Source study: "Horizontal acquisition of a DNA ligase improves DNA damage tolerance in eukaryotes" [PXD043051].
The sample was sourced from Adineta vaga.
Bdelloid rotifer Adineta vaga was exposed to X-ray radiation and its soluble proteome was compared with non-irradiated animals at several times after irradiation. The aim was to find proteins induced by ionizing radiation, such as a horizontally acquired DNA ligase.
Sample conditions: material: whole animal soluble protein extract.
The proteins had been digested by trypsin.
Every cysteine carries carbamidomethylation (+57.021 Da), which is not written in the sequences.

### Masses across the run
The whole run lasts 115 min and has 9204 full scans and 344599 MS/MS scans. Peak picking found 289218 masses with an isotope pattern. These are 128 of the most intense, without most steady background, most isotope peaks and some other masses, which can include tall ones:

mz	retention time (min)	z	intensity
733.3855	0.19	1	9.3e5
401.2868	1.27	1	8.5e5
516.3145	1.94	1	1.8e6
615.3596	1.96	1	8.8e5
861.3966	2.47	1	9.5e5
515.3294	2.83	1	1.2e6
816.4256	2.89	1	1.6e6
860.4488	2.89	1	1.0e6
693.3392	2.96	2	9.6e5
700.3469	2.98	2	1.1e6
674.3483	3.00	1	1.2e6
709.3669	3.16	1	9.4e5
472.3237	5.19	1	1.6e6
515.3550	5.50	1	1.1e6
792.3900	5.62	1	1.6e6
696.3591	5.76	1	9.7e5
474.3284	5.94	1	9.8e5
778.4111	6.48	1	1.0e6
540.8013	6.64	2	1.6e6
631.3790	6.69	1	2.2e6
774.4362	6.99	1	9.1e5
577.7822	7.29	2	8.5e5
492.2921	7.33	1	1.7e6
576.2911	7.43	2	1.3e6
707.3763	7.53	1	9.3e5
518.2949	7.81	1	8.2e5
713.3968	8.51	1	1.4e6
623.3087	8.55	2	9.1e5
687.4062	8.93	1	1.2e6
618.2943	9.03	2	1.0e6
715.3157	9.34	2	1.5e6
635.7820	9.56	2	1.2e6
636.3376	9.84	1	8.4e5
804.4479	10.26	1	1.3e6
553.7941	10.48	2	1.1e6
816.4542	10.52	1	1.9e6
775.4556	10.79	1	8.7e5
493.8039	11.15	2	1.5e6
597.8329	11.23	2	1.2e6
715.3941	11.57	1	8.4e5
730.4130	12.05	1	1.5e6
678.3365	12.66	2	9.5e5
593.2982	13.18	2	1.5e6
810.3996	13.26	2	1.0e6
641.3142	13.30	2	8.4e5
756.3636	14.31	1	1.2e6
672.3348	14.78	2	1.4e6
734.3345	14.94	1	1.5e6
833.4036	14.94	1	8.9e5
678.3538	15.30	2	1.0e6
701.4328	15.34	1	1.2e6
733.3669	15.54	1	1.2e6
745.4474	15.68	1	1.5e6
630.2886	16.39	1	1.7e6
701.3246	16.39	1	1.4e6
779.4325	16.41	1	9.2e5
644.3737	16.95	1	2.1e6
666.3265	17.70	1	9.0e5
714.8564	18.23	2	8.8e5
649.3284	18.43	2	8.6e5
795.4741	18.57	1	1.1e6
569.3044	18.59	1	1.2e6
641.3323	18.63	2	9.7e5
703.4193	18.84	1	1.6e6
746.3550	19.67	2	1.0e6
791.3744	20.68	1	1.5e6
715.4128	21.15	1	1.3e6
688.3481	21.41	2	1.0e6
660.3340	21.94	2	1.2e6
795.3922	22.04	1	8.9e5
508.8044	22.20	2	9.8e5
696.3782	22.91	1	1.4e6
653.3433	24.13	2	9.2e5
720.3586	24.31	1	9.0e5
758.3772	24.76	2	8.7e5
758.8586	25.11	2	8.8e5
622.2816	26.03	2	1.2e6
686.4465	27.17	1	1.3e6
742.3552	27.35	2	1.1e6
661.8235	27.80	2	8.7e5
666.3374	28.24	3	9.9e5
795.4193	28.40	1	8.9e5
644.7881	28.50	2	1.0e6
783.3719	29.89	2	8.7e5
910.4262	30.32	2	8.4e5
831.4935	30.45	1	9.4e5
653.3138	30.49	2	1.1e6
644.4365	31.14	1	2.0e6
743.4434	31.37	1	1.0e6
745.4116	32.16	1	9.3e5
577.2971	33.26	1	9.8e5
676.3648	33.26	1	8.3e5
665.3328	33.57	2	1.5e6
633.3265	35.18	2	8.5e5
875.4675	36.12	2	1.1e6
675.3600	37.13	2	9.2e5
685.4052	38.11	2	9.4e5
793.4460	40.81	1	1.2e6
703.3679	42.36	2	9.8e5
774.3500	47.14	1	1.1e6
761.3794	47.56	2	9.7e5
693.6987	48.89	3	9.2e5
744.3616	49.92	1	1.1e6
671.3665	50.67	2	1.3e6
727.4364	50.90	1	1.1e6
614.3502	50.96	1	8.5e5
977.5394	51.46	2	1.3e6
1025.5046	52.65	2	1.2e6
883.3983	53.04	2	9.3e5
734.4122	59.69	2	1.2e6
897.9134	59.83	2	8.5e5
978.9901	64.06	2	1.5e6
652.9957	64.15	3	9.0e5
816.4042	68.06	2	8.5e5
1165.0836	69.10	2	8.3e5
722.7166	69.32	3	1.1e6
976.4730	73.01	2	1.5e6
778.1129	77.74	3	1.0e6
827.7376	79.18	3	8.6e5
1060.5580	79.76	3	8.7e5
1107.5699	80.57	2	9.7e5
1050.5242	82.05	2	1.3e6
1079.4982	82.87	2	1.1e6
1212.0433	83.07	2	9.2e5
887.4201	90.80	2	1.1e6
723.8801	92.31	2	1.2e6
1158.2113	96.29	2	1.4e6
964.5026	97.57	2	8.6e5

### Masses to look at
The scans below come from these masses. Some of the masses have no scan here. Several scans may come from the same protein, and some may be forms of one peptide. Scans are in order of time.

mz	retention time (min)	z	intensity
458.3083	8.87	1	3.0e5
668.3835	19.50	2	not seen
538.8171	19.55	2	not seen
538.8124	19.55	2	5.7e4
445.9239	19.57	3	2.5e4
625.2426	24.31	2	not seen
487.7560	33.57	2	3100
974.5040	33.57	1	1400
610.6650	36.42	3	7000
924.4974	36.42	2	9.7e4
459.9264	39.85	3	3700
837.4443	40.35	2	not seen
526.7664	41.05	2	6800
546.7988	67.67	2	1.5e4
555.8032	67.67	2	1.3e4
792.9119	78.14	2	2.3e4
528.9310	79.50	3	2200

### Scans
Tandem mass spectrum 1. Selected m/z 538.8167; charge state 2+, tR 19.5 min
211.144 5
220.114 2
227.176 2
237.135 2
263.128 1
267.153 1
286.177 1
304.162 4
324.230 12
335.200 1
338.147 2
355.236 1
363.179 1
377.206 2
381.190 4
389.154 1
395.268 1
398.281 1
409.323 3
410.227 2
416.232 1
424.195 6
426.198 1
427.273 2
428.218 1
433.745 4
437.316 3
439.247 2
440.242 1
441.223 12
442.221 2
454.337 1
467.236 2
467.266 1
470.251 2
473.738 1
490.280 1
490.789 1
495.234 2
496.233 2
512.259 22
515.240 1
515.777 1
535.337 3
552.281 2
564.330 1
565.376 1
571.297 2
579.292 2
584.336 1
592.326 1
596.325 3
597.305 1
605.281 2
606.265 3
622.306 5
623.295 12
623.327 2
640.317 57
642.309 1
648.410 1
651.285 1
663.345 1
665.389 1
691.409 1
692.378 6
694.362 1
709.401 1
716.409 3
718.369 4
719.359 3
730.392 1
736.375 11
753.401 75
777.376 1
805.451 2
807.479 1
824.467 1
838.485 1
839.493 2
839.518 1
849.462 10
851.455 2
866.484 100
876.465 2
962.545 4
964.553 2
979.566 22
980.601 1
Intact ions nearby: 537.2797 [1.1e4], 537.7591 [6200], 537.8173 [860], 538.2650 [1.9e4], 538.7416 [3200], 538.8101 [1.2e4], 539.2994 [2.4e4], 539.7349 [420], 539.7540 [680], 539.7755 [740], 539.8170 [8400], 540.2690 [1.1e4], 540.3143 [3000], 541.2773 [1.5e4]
Potential peptides:
1. PILLQAHER (prob. 0.99)
Protein: Eukaryotic translation initiation factor 3 subunit I (IZO911_LOCUS13216, A0A818WZW5, Adineta steineri)
Identified fragments:
211.144,b2
227.176,int(IL)
304.162,y2
324.230,b3
338.147,int(AHE)
355.236,int(LLQ)
377.206,y6²⁺
424.195,y3-NH3
433.745,y7²⁺
437.316,b4
441.223,y3
490.280,y8²⁺
495.234,y4-NH3
512.259,y4
565.376,b5
622.306,y5-H2O
623.295,y5-NH3
640.317,y5
736.375,y6-NH3
753.401,y6
849.462,y7-NH3
866.484,y7
962.545,y8-NH3
979.566,y8

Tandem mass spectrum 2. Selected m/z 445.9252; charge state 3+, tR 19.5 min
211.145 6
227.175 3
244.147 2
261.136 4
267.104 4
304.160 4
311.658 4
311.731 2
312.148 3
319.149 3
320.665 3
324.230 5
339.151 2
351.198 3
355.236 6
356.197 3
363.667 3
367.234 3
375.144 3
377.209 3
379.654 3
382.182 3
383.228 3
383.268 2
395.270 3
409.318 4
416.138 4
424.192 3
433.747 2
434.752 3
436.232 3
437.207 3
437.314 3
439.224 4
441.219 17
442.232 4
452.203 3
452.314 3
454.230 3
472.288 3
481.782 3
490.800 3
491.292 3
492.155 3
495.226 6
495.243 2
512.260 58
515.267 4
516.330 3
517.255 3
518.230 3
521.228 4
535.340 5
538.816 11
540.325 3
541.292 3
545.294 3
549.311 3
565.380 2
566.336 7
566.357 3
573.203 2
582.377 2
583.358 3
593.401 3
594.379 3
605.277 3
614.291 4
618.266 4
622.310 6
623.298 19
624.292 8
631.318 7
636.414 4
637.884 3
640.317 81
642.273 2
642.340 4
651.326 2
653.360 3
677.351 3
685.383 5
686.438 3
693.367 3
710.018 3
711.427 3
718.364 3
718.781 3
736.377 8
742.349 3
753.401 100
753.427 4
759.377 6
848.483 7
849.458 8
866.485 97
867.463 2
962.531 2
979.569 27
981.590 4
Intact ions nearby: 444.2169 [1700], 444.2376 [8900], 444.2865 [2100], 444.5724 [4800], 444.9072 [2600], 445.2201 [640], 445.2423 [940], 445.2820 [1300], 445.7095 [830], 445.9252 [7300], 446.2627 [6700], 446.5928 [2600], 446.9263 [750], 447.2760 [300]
Against scan 1, the neutral mass is about 259.13 Da heavier. Shared peaks include that scan's y3, y4, y5, y6, y6²⁺, y7, y7²⁺ and y8. Moved by the same mass: that scan's b3 to 583.358 (b5 here).
Potential peptides:
1. MKPILLQAHER (prob. 0.99)
Protein: Eukaryotic translation initiation factor 3 subunit I (IZO911_LOCUS13216, A0A818WZW5, Adineta steineri)
Identified fragments:
211.145,int(PI)
227.175,int(IL)
304.160,y2
311.658,y5-H2O²⁺
312.148,y5-NH3²⁺
320.665,y5²⁺
324.230,int(PIL)
355.236,int(LLQ)
377.209,y6²⁺
424.192,y3-NH3
433.747,y7²⁺
437.314,int(PILL)
441.219,y3
481.782,y8-NH3²⁺
495.226,y4-NH3
512.260,y4
538.816,y9²⁺
566.336,b5-NH3
583.358,b5
622.310,y5-H2O
623.298,y5-NH3
640.317,y5
736.377,y6-NH3
753.401,y6
848.483,y7-H2O
849.458,y7-NH3
866.485,y7
962.531,y8-NH3
979.569,y8

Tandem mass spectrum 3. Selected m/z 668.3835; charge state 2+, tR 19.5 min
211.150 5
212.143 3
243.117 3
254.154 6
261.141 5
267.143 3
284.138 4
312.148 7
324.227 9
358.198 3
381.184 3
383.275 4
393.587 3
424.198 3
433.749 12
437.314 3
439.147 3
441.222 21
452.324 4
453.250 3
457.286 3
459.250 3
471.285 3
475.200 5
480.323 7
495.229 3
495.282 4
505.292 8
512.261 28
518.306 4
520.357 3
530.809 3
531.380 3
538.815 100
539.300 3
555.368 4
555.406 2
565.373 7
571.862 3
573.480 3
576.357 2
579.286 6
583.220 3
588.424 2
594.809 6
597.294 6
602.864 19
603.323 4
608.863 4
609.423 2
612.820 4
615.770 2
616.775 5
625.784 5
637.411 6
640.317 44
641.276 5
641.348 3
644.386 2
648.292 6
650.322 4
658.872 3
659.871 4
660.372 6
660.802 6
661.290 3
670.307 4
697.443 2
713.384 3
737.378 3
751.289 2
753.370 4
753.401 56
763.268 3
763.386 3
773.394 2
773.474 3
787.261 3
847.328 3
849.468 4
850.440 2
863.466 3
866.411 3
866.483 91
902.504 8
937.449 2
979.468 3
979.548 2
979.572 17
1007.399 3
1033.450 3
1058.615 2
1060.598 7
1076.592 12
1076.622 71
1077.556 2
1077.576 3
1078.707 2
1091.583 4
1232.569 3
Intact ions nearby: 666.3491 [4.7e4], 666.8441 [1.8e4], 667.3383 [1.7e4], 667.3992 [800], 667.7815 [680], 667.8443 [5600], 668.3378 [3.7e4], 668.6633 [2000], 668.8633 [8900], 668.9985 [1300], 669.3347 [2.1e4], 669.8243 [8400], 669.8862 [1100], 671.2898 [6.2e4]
The same neutral mass as scan 2, in a different charge state and at about the same time. Recurring here: scan 2's y3, y4, y5, y6, y7, y7²⁺, y8 and y9²⁺.
Potential peptides:
1. MKPILLQAHER (prob. 0.99)
Protein: Eukaryotic translation initiation factor 3 subunit I (IZO911_LOCUS13216, A0A818WZW5, Adineta steineri)
Identified fragments:
243.117,b2-NH3
312.148,y5-NH3²⁺
324.227,int(PIL)
424.198,y3-NH3
433.749,y7²⁺
437.314,int(PILL)
441.222,y3
452.324,int(KPIL)
453.250,b4-NH3
495.229,y4-NH3
512.261,y4
538.815,y9²⁺
565.373,int(PILLQ)
602.864,y10²⁺
640.317,y5
659.871,parent-NH3²⁺
660.372,parent-NH3²⁺ iso1
753.401,y6
866.483,y7
979.572,y8
1058.615,y9-H2O
1076.622,y9

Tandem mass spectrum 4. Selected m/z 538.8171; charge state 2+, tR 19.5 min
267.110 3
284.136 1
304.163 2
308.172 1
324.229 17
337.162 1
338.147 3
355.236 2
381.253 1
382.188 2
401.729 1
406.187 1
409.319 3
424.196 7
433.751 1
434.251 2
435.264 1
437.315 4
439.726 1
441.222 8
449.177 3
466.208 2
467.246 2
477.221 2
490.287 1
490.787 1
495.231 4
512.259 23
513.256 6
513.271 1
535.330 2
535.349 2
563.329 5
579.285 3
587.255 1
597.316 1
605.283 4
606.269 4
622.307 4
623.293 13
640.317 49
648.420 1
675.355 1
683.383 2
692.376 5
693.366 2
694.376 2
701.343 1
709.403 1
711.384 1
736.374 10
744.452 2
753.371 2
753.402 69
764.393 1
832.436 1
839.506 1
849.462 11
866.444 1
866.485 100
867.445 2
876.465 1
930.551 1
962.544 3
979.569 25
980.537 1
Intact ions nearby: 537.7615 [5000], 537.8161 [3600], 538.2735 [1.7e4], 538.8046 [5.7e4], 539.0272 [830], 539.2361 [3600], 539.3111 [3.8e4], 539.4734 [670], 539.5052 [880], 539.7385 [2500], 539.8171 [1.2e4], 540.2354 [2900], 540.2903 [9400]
The same precursor as scan 1 and at about the same time. Shared peaks include that scan's y3, y4, y5, y6, y7, y7²⁺, y8 and y8²⁺.
Potential peptides:
1. PILLQAHER (prob. 0.99)
Protein: Eukaryotic translation initiation factor 3 subunit I (IZO911_LOCUS13216, A0A818WZW5, Adineta steineri)
Identified fragments:
267.110,int(HE)
304.163,y2
324.229,b3
337.162,int(QAH)
338.147,int(AHE)
355.236,int(LLQ)
409.319,a4
424.196,y3-NH3
433.751,y7²⁺
437.315,b4
441.222,y3
466.208,int(QAHE)
490.287,y8²⁺
490.787,y8²⁺ iso1
495.231,y4-NH3
512.259,y4
622.307,y5-H2O
623.293,y5-NH3
640.317,y5
736.374,y6-NH3
753.402,y6
849.462,y7-NH3
866.485,y7
962.544,y8-NH3
979.569,y8

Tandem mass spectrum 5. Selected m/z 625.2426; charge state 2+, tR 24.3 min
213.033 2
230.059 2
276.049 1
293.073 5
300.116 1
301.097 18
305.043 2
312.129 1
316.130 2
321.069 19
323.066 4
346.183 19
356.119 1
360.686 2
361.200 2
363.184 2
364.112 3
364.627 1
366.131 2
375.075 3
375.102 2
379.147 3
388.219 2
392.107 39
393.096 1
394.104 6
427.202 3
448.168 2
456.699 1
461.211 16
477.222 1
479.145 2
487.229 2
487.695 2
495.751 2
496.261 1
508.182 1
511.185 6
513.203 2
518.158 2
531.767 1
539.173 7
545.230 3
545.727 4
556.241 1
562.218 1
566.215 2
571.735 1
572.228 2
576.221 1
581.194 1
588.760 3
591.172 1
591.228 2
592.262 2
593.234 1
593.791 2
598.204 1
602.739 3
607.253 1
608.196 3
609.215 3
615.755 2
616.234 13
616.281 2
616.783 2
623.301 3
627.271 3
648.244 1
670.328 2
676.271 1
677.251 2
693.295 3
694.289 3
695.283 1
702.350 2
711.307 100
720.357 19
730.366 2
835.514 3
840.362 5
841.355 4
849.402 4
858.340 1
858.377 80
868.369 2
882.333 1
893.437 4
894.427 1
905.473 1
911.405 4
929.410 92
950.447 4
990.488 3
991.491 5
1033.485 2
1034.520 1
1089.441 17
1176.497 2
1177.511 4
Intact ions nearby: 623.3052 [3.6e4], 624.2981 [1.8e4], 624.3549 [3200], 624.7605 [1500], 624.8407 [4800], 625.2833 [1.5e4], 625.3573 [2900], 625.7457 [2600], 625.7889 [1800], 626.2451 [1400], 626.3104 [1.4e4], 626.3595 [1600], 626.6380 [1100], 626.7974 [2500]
Potential peptides:
1. CCAFSYDGNR (prob. 0.99)
Protein: a variant or close relative of Eukaryotic translation initiation factor 3 subunit I (IZO911_LOCUS13216, A0A818WZW5, Adineta steineri)
Identified fragments:
293.073,a2
321.069,b2
346.183,y3
364.112,a3
366.131,int(SYD)
379.147,int(CAF)
392.107,b3
456.699,y8-NH3²⁺
461.211,y4
513.203,int(FSYD)
539.173,b4
545.230,y9²⁺
545.727,y9²⁺ iso1
607.253,y5-NH3
608.196,b5-H2O
616.234,parent-H2O²⁺
693.295,y6-H2O
694.289,y6-NH3
711.307,y6
840.362,y7-H2O
841.355,y7-NH3
858.377,y7
911.405,y8-H2O
929.410,y8
1089.441,y9

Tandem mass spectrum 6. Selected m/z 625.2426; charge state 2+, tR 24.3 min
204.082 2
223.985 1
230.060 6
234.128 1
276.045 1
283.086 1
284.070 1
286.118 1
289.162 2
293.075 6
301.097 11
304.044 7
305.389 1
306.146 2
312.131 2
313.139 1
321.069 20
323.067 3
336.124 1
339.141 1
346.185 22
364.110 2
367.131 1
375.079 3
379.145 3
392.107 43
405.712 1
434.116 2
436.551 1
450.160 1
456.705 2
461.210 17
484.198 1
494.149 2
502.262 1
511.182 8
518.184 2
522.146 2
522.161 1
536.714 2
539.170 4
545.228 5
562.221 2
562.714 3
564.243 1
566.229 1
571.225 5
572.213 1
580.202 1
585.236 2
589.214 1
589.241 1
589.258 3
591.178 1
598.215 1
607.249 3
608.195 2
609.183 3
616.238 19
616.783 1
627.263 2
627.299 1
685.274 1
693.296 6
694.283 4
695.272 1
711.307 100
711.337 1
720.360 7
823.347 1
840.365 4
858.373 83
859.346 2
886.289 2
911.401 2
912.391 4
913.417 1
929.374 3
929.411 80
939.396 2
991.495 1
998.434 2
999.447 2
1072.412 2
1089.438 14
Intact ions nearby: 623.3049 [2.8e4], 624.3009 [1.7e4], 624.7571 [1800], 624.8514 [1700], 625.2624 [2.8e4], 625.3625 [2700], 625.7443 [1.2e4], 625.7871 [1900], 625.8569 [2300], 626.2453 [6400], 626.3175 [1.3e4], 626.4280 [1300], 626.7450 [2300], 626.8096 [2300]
Same precursor as scan 5 and at about the same time. Shared peaks include scan 5's b4, y3, y4, y6, y7, y8, y9 and y9²⁺.
Potential peptides:
1. CCAFSYDGNR (prob. 0.99)
Protein: a variant or close relative of Eukaryotic translation initiation factor 3 subunit I (IZO911_LOCUS13216, A0A818WZW5, Adineta steineri)
Identified fragments:
289.162,y2
293.075,a2
306.146,int(AFS)
321.069,b2
346.185,y3
364.110,a3
379.145,int(CAF)
392.107,b3
450.160,int(YDGN)
461.210,y4
511.182,a4
536.714,y9-NH3²⁺
539.170,b4
545.228,y9²⁺
607.249,y5-NH3
608.195,b5-H2O
616.238,parent-H2O²⁺
693.296,y6-H2O
694.283,y6-NH3
711.307,y6
840.365,y7-H2O
858.373,y7
886.289,b7-H2O
911.401,y8-H2O
912.391,y8-NH3
929.411,y8
1072.412,y9-NH3
1089.438,y9

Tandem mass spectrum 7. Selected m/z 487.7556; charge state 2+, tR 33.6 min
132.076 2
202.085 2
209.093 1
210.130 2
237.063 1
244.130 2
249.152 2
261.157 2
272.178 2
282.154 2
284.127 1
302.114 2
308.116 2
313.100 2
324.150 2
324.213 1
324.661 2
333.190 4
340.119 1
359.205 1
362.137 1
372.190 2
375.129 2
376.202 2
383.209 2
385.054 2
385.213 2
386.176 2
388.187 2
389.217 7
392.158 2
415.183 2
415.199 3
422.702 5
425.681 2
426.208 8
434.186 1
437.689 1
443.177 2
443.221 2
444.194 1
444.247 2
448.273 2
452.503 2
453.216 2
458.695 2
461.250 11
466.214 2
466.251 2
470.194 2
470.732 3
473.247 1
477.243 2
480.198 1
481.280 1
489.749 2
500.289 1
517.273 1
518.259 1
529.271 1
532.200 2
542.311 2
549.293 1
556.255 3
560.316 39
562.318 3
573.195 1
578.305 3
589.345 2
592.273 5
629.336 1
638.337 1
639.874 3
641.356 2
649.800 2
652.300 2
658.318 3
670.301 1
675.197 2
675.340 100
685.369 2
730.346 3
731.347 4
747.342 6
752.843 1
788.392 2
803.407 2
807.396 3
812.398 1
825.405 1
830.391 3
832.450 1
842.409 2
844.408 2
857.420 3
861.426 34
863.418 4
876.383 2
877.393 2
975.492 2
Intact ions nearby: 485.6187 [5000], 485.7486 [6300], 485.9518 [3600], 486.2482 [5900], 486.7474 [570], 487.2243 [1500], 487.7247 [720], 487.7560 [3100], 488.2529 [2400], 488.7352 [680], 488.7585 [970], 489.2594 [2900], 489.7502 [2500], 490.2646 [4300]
Potential peptides:
1. LWDVQTGR (prob. 0.85)
Protein: Eukaryotic translation initiation factor 3 subunit I (IZO911_LOCUS13216, A0A818WZW5, Adineta steineri)
Identified fragments:
272.178,a2
302.114,int(WD)
333.190,y3
415.199,b3
422.702,y7-NH3²⁺
461.250,y4
542.311,y5-H2O
560.316,y5
658.318,y6-NH3
675.340,y6
844.408,y7-NH3
861.426,y7

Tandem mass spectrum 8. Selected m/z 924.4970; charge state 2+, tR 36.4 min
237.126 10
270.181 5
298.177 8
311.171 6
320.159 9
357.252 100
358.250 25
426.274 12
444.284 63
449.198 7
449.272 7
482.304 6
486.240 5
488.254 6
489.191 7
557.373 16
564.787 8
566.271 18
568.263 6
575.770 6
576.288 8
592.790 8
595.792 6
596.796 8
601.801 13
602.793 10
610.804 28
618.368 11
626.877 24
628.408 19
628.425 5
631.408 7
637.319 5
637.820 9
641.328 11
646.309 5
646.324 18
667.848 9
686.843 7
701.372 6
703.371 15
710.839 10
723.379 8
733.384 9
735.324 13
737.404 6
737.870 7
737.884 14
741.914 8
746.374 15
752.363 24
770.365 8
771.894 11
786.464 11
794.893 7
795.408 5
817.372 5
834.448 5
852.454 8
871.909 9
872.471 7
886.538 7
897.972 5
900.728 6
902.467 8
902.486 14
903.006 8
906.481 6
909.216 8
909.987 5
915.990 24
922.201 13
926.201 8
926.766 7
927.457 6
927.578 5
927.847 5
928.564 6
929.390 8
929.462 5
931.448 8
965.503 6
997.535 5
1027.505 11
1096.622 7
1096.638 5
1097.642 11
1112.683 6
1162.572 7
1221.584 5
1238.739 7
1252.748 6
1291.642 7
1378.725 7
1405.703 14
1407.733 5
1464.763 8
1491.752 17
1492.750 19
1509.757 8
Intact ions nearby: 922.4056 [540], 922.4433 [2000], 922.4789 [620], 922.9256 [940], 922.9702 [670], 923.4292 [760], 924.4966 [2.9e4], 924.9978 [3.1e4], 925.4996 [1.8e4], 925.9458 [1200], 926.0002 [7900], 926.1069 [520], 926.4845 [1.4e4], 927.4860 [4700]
Potential peptides:
1. TYTTERPVNSAAISPLK (prob. 0.99)
Protein: Eukaryotic translation initiation factor 3 subunit I (IZO911_LOCUS13216, A0A818WZW5, Adineta steineri)
Identified fragments:
237.126,a2
298.177,int(ISP)
311.171,int(PVN)
357.252,y3
426.274,y4-H2O
444.284,y4
449.198,b4-H2O
557.373,y5
566.271,b10-H2O²⁺
601.801,b11-H2O²⁺
610.804,b11²⁺
618.368,y12-NH3²⁺
626.877,y12²⁺
628.408,y6
637.319,b12-H2O²⁺
646.324,b12²⁺
735.324,b6-NH3
737.870,b14-NH3²⁺
741.914,y14²⁺
746.374,b14²⁺
752.363,b6
786.464,y8
794.893,b15²⁺
915.990,parent-NH3²⁺
931.448,b8-NH3
1096.638,y11
1252.748,y12
1291.642,b12
1491.752,b14
1492.750,b14 iso1

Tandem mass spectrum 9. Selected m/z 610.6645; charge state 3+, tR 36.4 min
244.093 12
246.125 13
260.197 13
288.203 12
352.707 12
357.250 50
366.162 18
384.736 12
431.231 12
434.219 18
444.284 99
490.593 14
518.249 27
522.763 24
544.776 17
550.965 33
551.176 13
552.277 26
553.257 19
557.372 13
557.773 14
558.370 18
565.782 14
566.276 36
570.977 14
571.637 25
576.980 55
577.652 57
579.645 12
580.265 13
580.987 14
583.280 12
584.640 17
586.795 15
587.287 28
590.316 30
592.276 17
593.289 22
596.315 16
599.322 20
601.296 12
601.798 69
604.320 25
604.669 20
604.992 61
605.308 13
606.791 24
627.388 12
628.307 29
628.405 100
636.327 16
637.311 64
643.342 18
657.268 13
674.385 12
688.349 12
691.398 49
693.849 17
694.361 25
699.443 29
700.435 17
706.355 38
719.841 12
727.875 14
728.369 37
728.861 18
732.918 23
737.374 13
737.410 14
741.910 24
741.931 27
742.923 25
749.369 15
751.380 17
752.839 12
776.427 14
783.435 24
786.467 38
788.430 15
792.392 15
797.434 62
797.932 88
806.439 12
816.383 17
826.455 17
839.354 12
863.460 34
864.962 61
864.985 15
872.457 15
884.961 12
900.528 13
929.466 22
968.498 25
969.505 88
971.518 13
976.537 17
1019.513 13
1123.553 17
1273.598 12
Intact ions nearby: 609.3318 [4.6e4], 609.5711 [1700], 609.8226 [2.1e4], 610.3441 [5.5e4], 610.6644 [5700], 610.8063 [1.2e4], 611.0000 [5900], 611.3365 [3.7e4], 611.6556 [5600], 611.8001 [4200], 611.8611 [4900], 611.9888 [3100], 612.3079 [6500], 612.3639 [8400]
Relative to scan 8, this peptide measures about 18.01 Da lighter. Shared peaks include that scan's y3, y4, y5, y6 and y8. Moved by the same mass, divided by the ion's charge: scan 8's b11²⁺ to 601.798, b12²⁺ to 637.311, b14²⁺ to 737.374, y14²⁺ to 732.918.
Potential peptides:
1. TYTT(-18.01)ERPVNSAAISPLK (prob. 0.70)
2. TYT(-18.01)TERPVNSAAISPLK (prob. 0.15)
The doubt is over which residue is modified.
Protein: Eukaryotic translation initiation factor 3 subunit I (IZO911_LOCUS13216, A0A818WZW5, Adineta steineri)
Identified fragments for the first candidate:
260.197,y2
357.250,y3
366.162,b3
384.736,y8-H2O²⁺
444.284,y4
522.763,b9²⁺
557.372,y5
566.276,b10²⁺
576.980,y16³⁺
593.289,b11-NH3²⁺
601.798,b11²⁺
604.669,parent-H2O³⁺
604.992,parent-NH3³⁺
628.307,b12-H2O²⁺
628.405,y6
637.311,b12²⁺
691.398,y13²⁺
693.849,b13²⁺
699.443,y7
728.369,b14-H2O²⁺
728.861,b14-NH3²⁺
732.918,y14²⁺
737.374,b14²⁺
783.435,y15²⁺
786.467,y8
864.962,y16²⁺
900.528,y9
1273.598,b12

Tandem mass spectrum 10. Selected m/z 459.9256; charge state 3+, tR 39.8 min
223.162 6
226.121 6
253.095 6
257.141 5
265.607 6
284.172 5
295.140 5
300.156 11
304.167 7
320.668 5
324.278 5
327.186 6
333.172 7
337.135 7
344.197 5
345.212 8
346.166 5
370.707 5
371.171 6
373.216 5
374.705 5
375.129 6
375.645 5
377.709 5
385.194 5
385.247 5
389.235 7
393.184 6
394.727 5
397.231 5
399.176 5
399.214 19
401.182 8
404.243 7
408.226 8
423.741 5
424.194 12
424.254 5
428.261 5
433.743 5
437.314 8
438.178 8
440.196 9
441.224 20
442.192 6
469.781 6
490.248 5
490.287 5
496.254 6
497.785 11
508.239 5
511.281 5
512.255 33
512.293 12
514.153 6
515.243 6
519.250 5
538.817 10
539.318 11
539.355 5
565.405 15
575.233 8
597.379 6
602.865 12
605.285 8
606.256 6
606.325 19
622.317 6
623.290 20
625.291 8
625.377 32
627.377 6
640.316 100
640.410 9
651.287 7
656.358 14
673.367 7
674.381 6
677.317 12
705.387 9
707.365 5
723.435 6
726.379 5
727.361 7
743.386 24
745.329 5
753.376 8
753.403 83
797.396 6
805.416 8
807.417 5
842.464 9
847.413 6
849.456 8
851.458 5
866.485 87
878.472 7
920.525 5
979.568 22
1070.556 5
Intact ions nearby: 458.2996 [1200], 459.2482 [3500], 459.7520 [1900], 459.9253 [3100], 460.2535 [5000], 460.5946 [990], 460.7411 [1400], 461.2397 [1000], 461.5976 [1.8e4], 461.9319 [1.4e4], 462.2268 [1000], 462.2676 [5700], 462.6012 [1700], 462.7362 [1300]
Compared with scan 2, the neutral mass is about 42.00 Da heavier. Recurring here: that scan's y4, y5, y5²⁺, y6, y7, y7²⁺, y8 and y9²⁺.
Potential peptides:
1. (+42.01)-MKPILLQAHER (prob. 0.99)
Protein: Eukaryotic translation initiation factor 3 subunit I (IZO911_LOCUS13216, A0A818WZW5, Adineta steineri)
Identified fragments:
304.167,y2
320.668,y5²⁺
424.194,y3-NH3
433.743,y7²⁺
437.314,int(PILL)
441.224,y3
490.287,y8²⁺
512.255,y4
512.293,b4
538.817,y9²⁺
539.318,y9²⁺ iso1
597.379,a5
602.865,y10²⁺
622.317,y5-H2O
623.290,y5-NH3
625.377,b5
640.316,y5
753.403,y6
849.456,y7-NH3
866.485,y7
920.525,b8-NH3
979.568,y8

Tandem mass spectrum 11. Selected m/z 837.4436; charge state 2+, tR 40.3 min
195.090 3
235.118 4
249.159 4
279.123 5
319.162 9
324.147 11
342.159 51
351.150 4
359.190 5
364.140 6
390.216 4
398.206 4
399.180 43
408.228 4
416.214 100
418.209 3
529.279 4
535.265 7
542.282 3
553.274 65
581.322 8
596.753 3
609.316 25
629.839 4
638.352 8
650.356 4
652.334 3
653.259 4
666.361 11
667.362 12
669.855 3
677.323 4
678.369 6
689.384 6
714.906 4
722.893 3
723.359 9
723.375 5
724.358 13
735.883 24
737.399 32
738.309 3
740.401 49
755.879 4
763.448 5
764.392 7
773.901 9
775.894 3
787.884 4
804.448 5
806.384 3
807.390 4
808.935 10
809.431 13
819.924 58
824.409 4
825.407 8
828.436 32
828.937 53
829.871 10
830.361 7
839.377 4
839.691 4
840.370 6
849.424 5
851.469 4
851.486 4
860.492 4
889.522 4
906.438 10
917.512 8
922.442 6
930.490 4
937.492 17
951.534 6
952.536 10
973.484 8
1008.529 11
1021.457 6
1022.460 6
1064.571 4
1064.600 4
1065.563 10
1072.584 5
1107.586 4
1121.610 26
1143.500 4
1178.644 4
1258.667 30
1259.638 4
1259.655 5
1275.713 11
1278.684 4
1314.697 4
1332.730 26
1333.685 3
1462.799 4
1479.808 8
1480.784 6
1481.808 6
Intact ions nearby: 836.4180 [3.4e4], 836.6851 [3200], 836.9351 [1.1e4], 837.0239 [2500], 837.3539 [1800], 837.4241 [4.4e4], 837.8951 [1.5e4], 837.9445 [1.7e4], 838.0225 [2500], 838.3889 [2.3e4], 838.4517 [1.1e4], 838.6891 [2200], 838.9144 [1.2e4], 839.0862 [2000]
Potential peptides:
1. GHFGPINTIAIHPDGK (prob. 0.99)
Protein: Eukaryotic translation initiation factor 3 subunit I (IZO911_LOCUS13216, A0A818WZW5, Adineta steineri)
Identified fragments:
195.090,b2
235.118,int(HP)
319.162,y3
324.147,b3-H2O
342.159,b3
398.206,y4-H2O
399.180,b4
416.214,y4
535.265,y5-H2O
553.274,y5
581.322,y11-NH3²⁺
609.316,b6
629.839,b12²⁺
638.352,y12²⁺
666.361,y6
669.855,b13-NH3²⁺
678.369,b13²⁺
723.359,b7
735.883,b14²⁺
737.399,y7
740.401,y14²⁺
755.879,b15-NH3²⁺
764.392,b15²⁺
806.384,b8-H2O
807.390,b8-NH3
808.935,y15²⁺
809.431,y15²⁺ iso1
824.409,b8
828.436,parent-H2O²⁺
828.937,parent-NH3²⁺
937.492,b9
951.534,y9
1008.529,b10
1065.563,y10
1121.610,b11
1178.644,y11
1258.667,b12
1275.713,y12
1332.730,y13
1479.808,y14

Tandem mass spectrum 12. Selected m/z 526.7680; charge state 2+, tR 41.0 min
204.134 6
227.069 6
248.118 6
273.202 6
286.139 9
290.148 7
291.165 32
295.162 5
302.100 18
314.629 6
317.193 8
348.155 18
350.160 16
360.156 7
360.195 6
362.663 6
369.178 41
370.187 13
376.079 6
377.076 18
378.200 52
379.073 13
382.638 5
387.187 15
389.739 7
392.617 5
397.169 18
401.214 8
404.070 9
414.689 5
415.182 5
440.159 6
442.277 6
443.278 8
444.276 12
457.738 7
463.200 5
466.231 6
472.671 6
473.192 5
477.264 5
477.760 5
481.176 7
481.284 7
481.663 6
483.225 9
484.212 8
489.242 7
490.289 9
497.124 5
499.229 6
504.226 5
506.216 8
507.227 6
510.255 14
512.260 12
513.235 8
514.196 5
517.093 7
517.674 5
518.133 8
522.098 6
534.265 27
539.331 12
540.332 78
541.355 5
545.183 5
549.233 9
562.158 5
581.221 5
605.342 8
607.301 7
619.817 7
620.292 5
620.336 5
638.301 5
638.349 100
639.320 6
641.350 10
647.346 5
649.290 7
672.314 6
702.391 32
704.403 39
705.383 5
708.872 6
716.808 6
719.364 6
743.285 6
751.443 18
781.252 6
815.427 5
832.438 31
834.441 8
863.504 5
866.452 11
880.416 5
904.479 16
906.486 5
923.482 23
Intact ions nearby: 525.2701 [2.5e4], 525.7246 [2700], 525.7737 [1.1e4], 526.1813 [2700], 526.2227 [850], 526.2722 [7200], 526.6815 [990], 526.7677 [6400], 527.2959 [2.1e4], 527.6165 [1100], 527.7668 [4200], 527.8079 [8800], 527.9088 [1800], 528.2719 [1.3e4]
Potential peptides:
1. EGDLLFSSGK (prob. 0.99)
Protein: Eukaryotic translation initiation factor 3 subunit I (IZO911_LOCUS13216, A0A818WZW5, Adineta steineri)
Identified fragments:
204.134,y2
286.139,int(GDL)
291.165,y3
302.100,b3
378.200,y4
387.187,a4
397.169,b4-H2O
415.182,b4
510.255,b5-H2O
620.336,y6-H2O
638.349,y6
751.443,y7
866.452,y8
923.482,y9

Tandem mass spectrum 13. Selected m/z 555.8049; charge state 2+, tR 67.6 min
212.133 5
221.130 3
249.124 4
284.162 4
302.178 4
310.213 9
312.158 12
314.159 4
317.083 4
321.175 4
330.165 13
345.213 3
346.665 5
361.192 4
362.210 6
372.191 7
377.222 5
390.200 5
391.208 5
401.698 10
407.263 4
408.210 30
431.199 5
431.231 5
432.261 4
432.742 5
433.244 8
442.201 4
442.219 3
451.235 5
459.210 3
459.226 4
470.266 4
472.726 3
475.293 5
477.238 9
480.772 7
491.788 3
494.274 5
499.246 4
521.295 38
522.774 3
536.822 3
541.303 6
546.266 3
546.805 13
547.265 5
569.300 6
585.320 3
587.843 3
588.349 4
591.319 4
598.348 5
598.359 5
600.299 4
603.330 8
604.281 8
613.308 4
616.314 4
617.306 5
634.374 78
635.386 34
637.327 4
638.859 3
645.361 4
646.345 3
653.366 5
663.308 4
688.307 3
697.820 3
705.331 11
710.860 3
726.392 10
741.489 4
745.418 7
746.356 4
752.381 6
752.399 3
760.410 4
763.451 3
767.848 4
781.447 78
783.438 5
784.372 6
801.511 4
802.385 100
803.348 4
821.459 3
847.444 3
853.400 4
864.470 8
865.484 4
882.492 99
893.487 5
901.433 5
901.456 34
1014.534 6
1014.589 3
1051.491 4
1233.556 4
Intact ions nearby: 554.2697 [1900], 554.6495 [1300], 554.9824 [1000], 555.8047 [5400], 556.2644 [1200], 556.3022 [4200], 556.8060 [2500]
Potential peptides:
1. DLTFLISSSK (prob. 0.95)
Protein: Eukaryotic translation initiation factor 3 subunit I (IZO911_LOCUS13216, A0A818WZW5, Adineta steineri)
Identified fragments:
221.130,int(TF-CO)
249.124,int(TF)
312.158,b3-H2O
321.175,y3
330.165,b3
362.210,int(LTF)
390.200,y4-H2O
408.210,y4
432.742,y8-H2O²⁺
433.244,y8-NH3²⁺
459.226,b4-H2O
475.293,int(LTFL)
477.238,b4
521.295,y5
546.805,parent-H2O²⁺
634.374,y6
781.447,y7
864.470,y8-H2O
865.484,y8-NH3
882.492,y8

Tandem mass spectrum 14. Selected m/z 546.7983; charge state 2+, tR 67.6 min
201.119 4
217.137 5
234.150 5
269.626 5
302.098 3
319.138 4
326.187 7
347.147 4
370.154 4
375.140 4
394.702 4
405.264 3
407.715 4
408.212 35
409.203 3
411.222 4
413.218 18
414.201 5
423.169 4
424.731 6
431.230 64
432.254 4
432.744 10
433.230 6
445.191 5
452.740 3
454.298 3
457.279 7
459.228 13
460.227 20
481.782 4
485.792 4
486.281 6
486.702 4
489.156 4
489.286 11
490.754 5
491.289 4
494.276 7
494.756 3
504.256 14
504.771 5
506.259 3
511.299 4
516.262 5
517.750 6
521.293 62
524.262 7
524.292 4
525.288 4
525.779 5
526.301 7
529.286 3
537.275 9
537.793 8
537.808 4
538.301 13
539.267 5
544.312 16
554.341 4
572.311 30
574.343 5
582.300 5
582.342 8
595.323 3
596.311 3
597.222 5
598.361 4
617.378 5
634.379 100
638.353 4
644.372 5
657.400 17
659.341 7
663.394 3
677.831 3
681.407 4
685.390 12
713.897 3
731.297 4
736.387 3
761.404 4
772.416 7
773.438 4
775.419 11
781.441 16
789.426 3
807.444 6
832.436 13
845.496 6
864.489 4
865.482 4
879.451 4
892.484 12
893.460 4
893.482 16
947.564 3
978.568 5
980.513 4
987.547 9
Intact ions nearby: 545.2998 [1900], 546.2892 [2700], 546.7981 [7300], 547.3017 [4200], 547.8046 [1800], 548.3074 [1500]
Against scan 13, this peptide measures about 18.01 Da lighter. Shared peaks include scan 13's y4, y5, y6 and y7. Shifted by that mass: scan 13's b4 to 459.228, y8 to 864.489.
Potential peptides:
1. DLT(-18.01)FLISSSK (prob. 0.85)
Protein: Eukaryotic translation initiation factor 3 subunit I (IZO911_LOCUS13216, A0A818WZW5, Adineta steineri)
Identified fragments:
408.212,y4
431.230,a4
432.744,y8²⁺
457.279,int(LT(-18.01)FL)
459.228,b4
489.286,y9²⁺
521.293,y5
537.793,parent-H2O²⁺
544.312,a5
572.311,b5
634.379,y6
657.400,a6
685.390,b6
772.416,b7
781.441,y7
864.489,y8

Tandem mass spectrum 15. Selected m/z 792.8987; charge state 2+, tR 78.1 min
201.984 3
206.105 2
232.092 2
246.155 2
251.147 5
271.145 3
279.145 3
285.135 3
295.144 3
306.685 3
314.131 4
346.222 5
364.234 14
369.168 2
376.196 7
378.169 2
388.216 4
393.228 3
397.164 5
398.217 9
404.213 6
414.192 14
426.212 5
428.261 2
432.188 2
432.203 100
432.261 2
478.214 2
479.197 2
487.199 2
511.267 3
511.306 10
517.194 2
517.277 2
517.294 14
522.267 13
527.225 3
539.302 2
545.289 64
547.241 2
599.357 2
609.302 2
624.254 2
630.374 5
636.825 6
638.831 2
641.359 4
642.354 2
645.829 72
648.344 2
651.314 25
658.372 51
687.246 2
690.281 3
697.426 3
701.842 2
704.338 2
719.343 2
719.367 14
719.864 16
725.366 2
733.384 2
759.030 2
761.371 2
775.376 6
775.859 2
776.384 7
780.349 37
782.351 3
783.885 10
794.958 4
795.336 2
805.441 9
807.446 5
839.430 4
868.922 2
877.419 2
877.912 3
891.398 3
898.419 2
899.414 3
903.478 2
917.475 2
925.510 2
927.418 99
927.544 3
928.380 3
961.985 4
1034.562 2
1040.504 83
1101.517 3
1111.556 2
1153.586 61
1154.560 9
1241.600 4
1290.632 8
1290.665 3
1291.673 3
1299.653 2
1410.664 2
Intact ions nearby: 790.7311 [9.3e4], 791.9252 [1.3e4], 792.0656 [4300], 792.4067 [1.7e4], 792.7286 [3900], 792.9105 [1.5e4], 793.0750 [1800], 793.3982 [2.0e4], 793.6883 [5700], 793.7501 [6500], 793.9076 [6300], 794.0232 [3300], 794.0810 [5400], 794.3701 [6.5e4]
Potential peptides:
1. FFHLIFEEEFAR (prob. 0.99)
Protein: Eukaryotic translation initiation factor 3 subunit I (IZO911_LOCUS13216, A0A818WZW5, Adineta steineri)
Identified fragments:
246.155,y2
285.135,int(FH)
295.144,b2
364.234,int(HLI)
376.196,y3-NH3
393.228,y3
398.217,int(FHL)
404.213,a3
414.192,b3-H2O
432.203,b3
511.306,int(FHLI)
517.294,a4
522.267,y4
545.289,b4
630.374,a5
636.825,y10-H2O²⁺
645.829,y10²⁺
651.314,y5
658.372,b5
719.367,y11²⁺
719.864,y11²⁺ iso1
780.349,y6
783.885,parent-H2O²⁺
805.441,b6
927.418,y7
1040.504,y8
1153.586,y9
1290.632,y10
1410.664,b11

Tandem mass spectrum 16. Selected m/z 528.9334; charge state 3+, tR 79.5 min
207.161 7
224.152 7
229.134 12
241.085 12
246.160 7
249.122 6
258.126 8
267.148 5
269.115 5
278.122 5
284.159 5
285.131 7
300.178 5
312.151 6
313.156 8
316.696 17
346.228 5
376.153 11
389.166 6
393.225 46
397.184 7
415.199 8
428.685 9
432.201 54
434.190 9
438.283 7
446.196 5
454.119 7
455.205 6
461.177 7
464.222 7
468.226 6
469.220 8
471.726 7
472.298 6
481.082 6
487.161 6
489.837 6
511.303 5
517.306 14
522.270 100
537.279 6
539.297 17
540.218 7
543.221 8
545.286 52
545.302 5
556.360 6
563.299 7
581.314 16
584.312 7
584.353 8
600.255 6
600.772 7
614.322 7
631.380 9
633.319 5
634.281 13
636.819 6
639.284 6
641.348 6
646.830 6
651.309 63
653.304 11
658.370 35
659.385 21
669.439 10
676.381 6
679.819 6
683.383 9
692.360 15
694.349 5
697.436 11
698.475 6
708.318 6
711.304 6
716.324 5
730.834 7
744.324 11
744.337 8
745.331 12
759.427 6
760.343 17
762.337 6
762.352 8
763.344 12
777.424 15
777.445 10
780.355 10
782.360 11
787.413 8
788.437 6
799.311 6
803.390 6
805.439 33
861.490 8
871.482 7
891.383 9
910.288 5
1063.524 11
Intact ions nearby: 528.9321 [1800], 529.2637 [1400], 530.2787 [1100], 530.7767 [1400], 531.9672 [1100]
Same neutral mass as scan 15, at another charge. Shared peaks include scan 15's b4, b5, b6, y2, y3, y4, y5 and y6.
Potential peptides:
1. FFHLIFEEEFAR (prob. 0.99)
Protein: Eukaryotic translation initiation factor 3 subunit I (IZO911_LOCUS13216, A0A818WZW5, Adineta steineri)
Identified fragments:
229.134,y2-NH3
246.160,y2
267.148,a2
393.225,y3
432.201,b3
455.205,y7-H2O²⁺
464.222,y7²⁺
511.303,int(FHLI)
522.270,y4
545.286,b4
634.281,y5-NH3
636.819,y10-H2O²⁺
651.309,y5
658.370,b5
762.337,y6-H2O
777.445,a6
780.355,y6
805.439,b6
1063.524,b8

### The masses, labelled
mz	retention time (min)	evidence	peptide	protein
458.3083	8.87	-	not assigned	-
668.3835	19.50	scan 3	MKPILLQAHER	Eukaryotic translation initiation factor 3 subunit I (A0A818WZW5)
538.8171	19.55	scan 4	PILLQAHER	Eukaryotic translation initiation factor 3 subunit I (A0A818WZW5)
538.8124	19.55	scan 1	PILLQAHER	Eukaryotic translation initiation factor 3 subunit I (A0A818WZW5)
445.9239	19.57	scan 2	MKPILLQAHER	Eukaryotic translation initiation factor 3 subunit I (A0A818WZW5)
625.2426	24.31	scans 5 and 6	CCAFSYDGNR	a variant or close relative of Eukaryotic translation initiation factor 3 subunit I (A0A818WZW5)
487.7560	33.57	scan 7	LWDVQTGR	Eukaryotic translation initiation factor 3 subunit I (A0A818WZW5)
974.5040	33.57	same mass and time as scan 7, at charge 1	LWDVQTGR	Eukaryotic translation initiation factor 3 subunit I (A0A818WZW5)
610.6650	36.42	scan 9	TYTT(-18.01)ERPVNSAAISPLK (site uncertain)	Eukaryotic translation initiation factor 3 subunit I (A0A818WZW5)
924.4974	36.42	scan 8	TYTTERPVNSAAISPLK	Eukaryotic translation initiation factor 3 subunit I (A0A818WZW5)
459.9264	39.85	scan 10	(+42.01)-MKPILLQAHER	Eukaryotic translation initiation factor 3 subunit I (A0A818WZW5)
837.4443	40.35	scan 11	GHFGPINTIAIHPDGK	Eukaryotic translation initiation factor 3 subunit I (A0A818WZW5)
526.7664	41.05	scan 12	EGDLLFSSGK	Eukaryotic translation initiation factor 3 subunit I (A0A818WZW5)
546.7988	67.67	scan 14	DLT(-18.01)FLISSSK	Eukaryotic translation initiation factor 3 subunit I (A0A818WZW5)
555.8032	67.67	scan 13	DLTFLISSSK	Eukaryotic translation initiation factor 3 subunit I (A0A818WZW5)
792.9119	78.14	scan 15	FFHLIFEEEFAR	Eukaryotic translation initiation factor 3 subunit I (A0A818WZW5)
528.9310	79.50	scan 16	FFHLIFEEEFAR	Eukaryotic translation initiation factor 3 subunit I (A0A818WZW5)

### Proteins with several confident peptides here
- Scans 1, 2, 3, 4, 5, 6, 7, 8, 9, 10, 11, 12, 13, 14, 15 and 16: 9 peptides of Eukaryotic translation initiation factor 3 subunit I (IZO911_LOCUS13216, A0A818WZW5, Adineta steineri) or of its close relatives.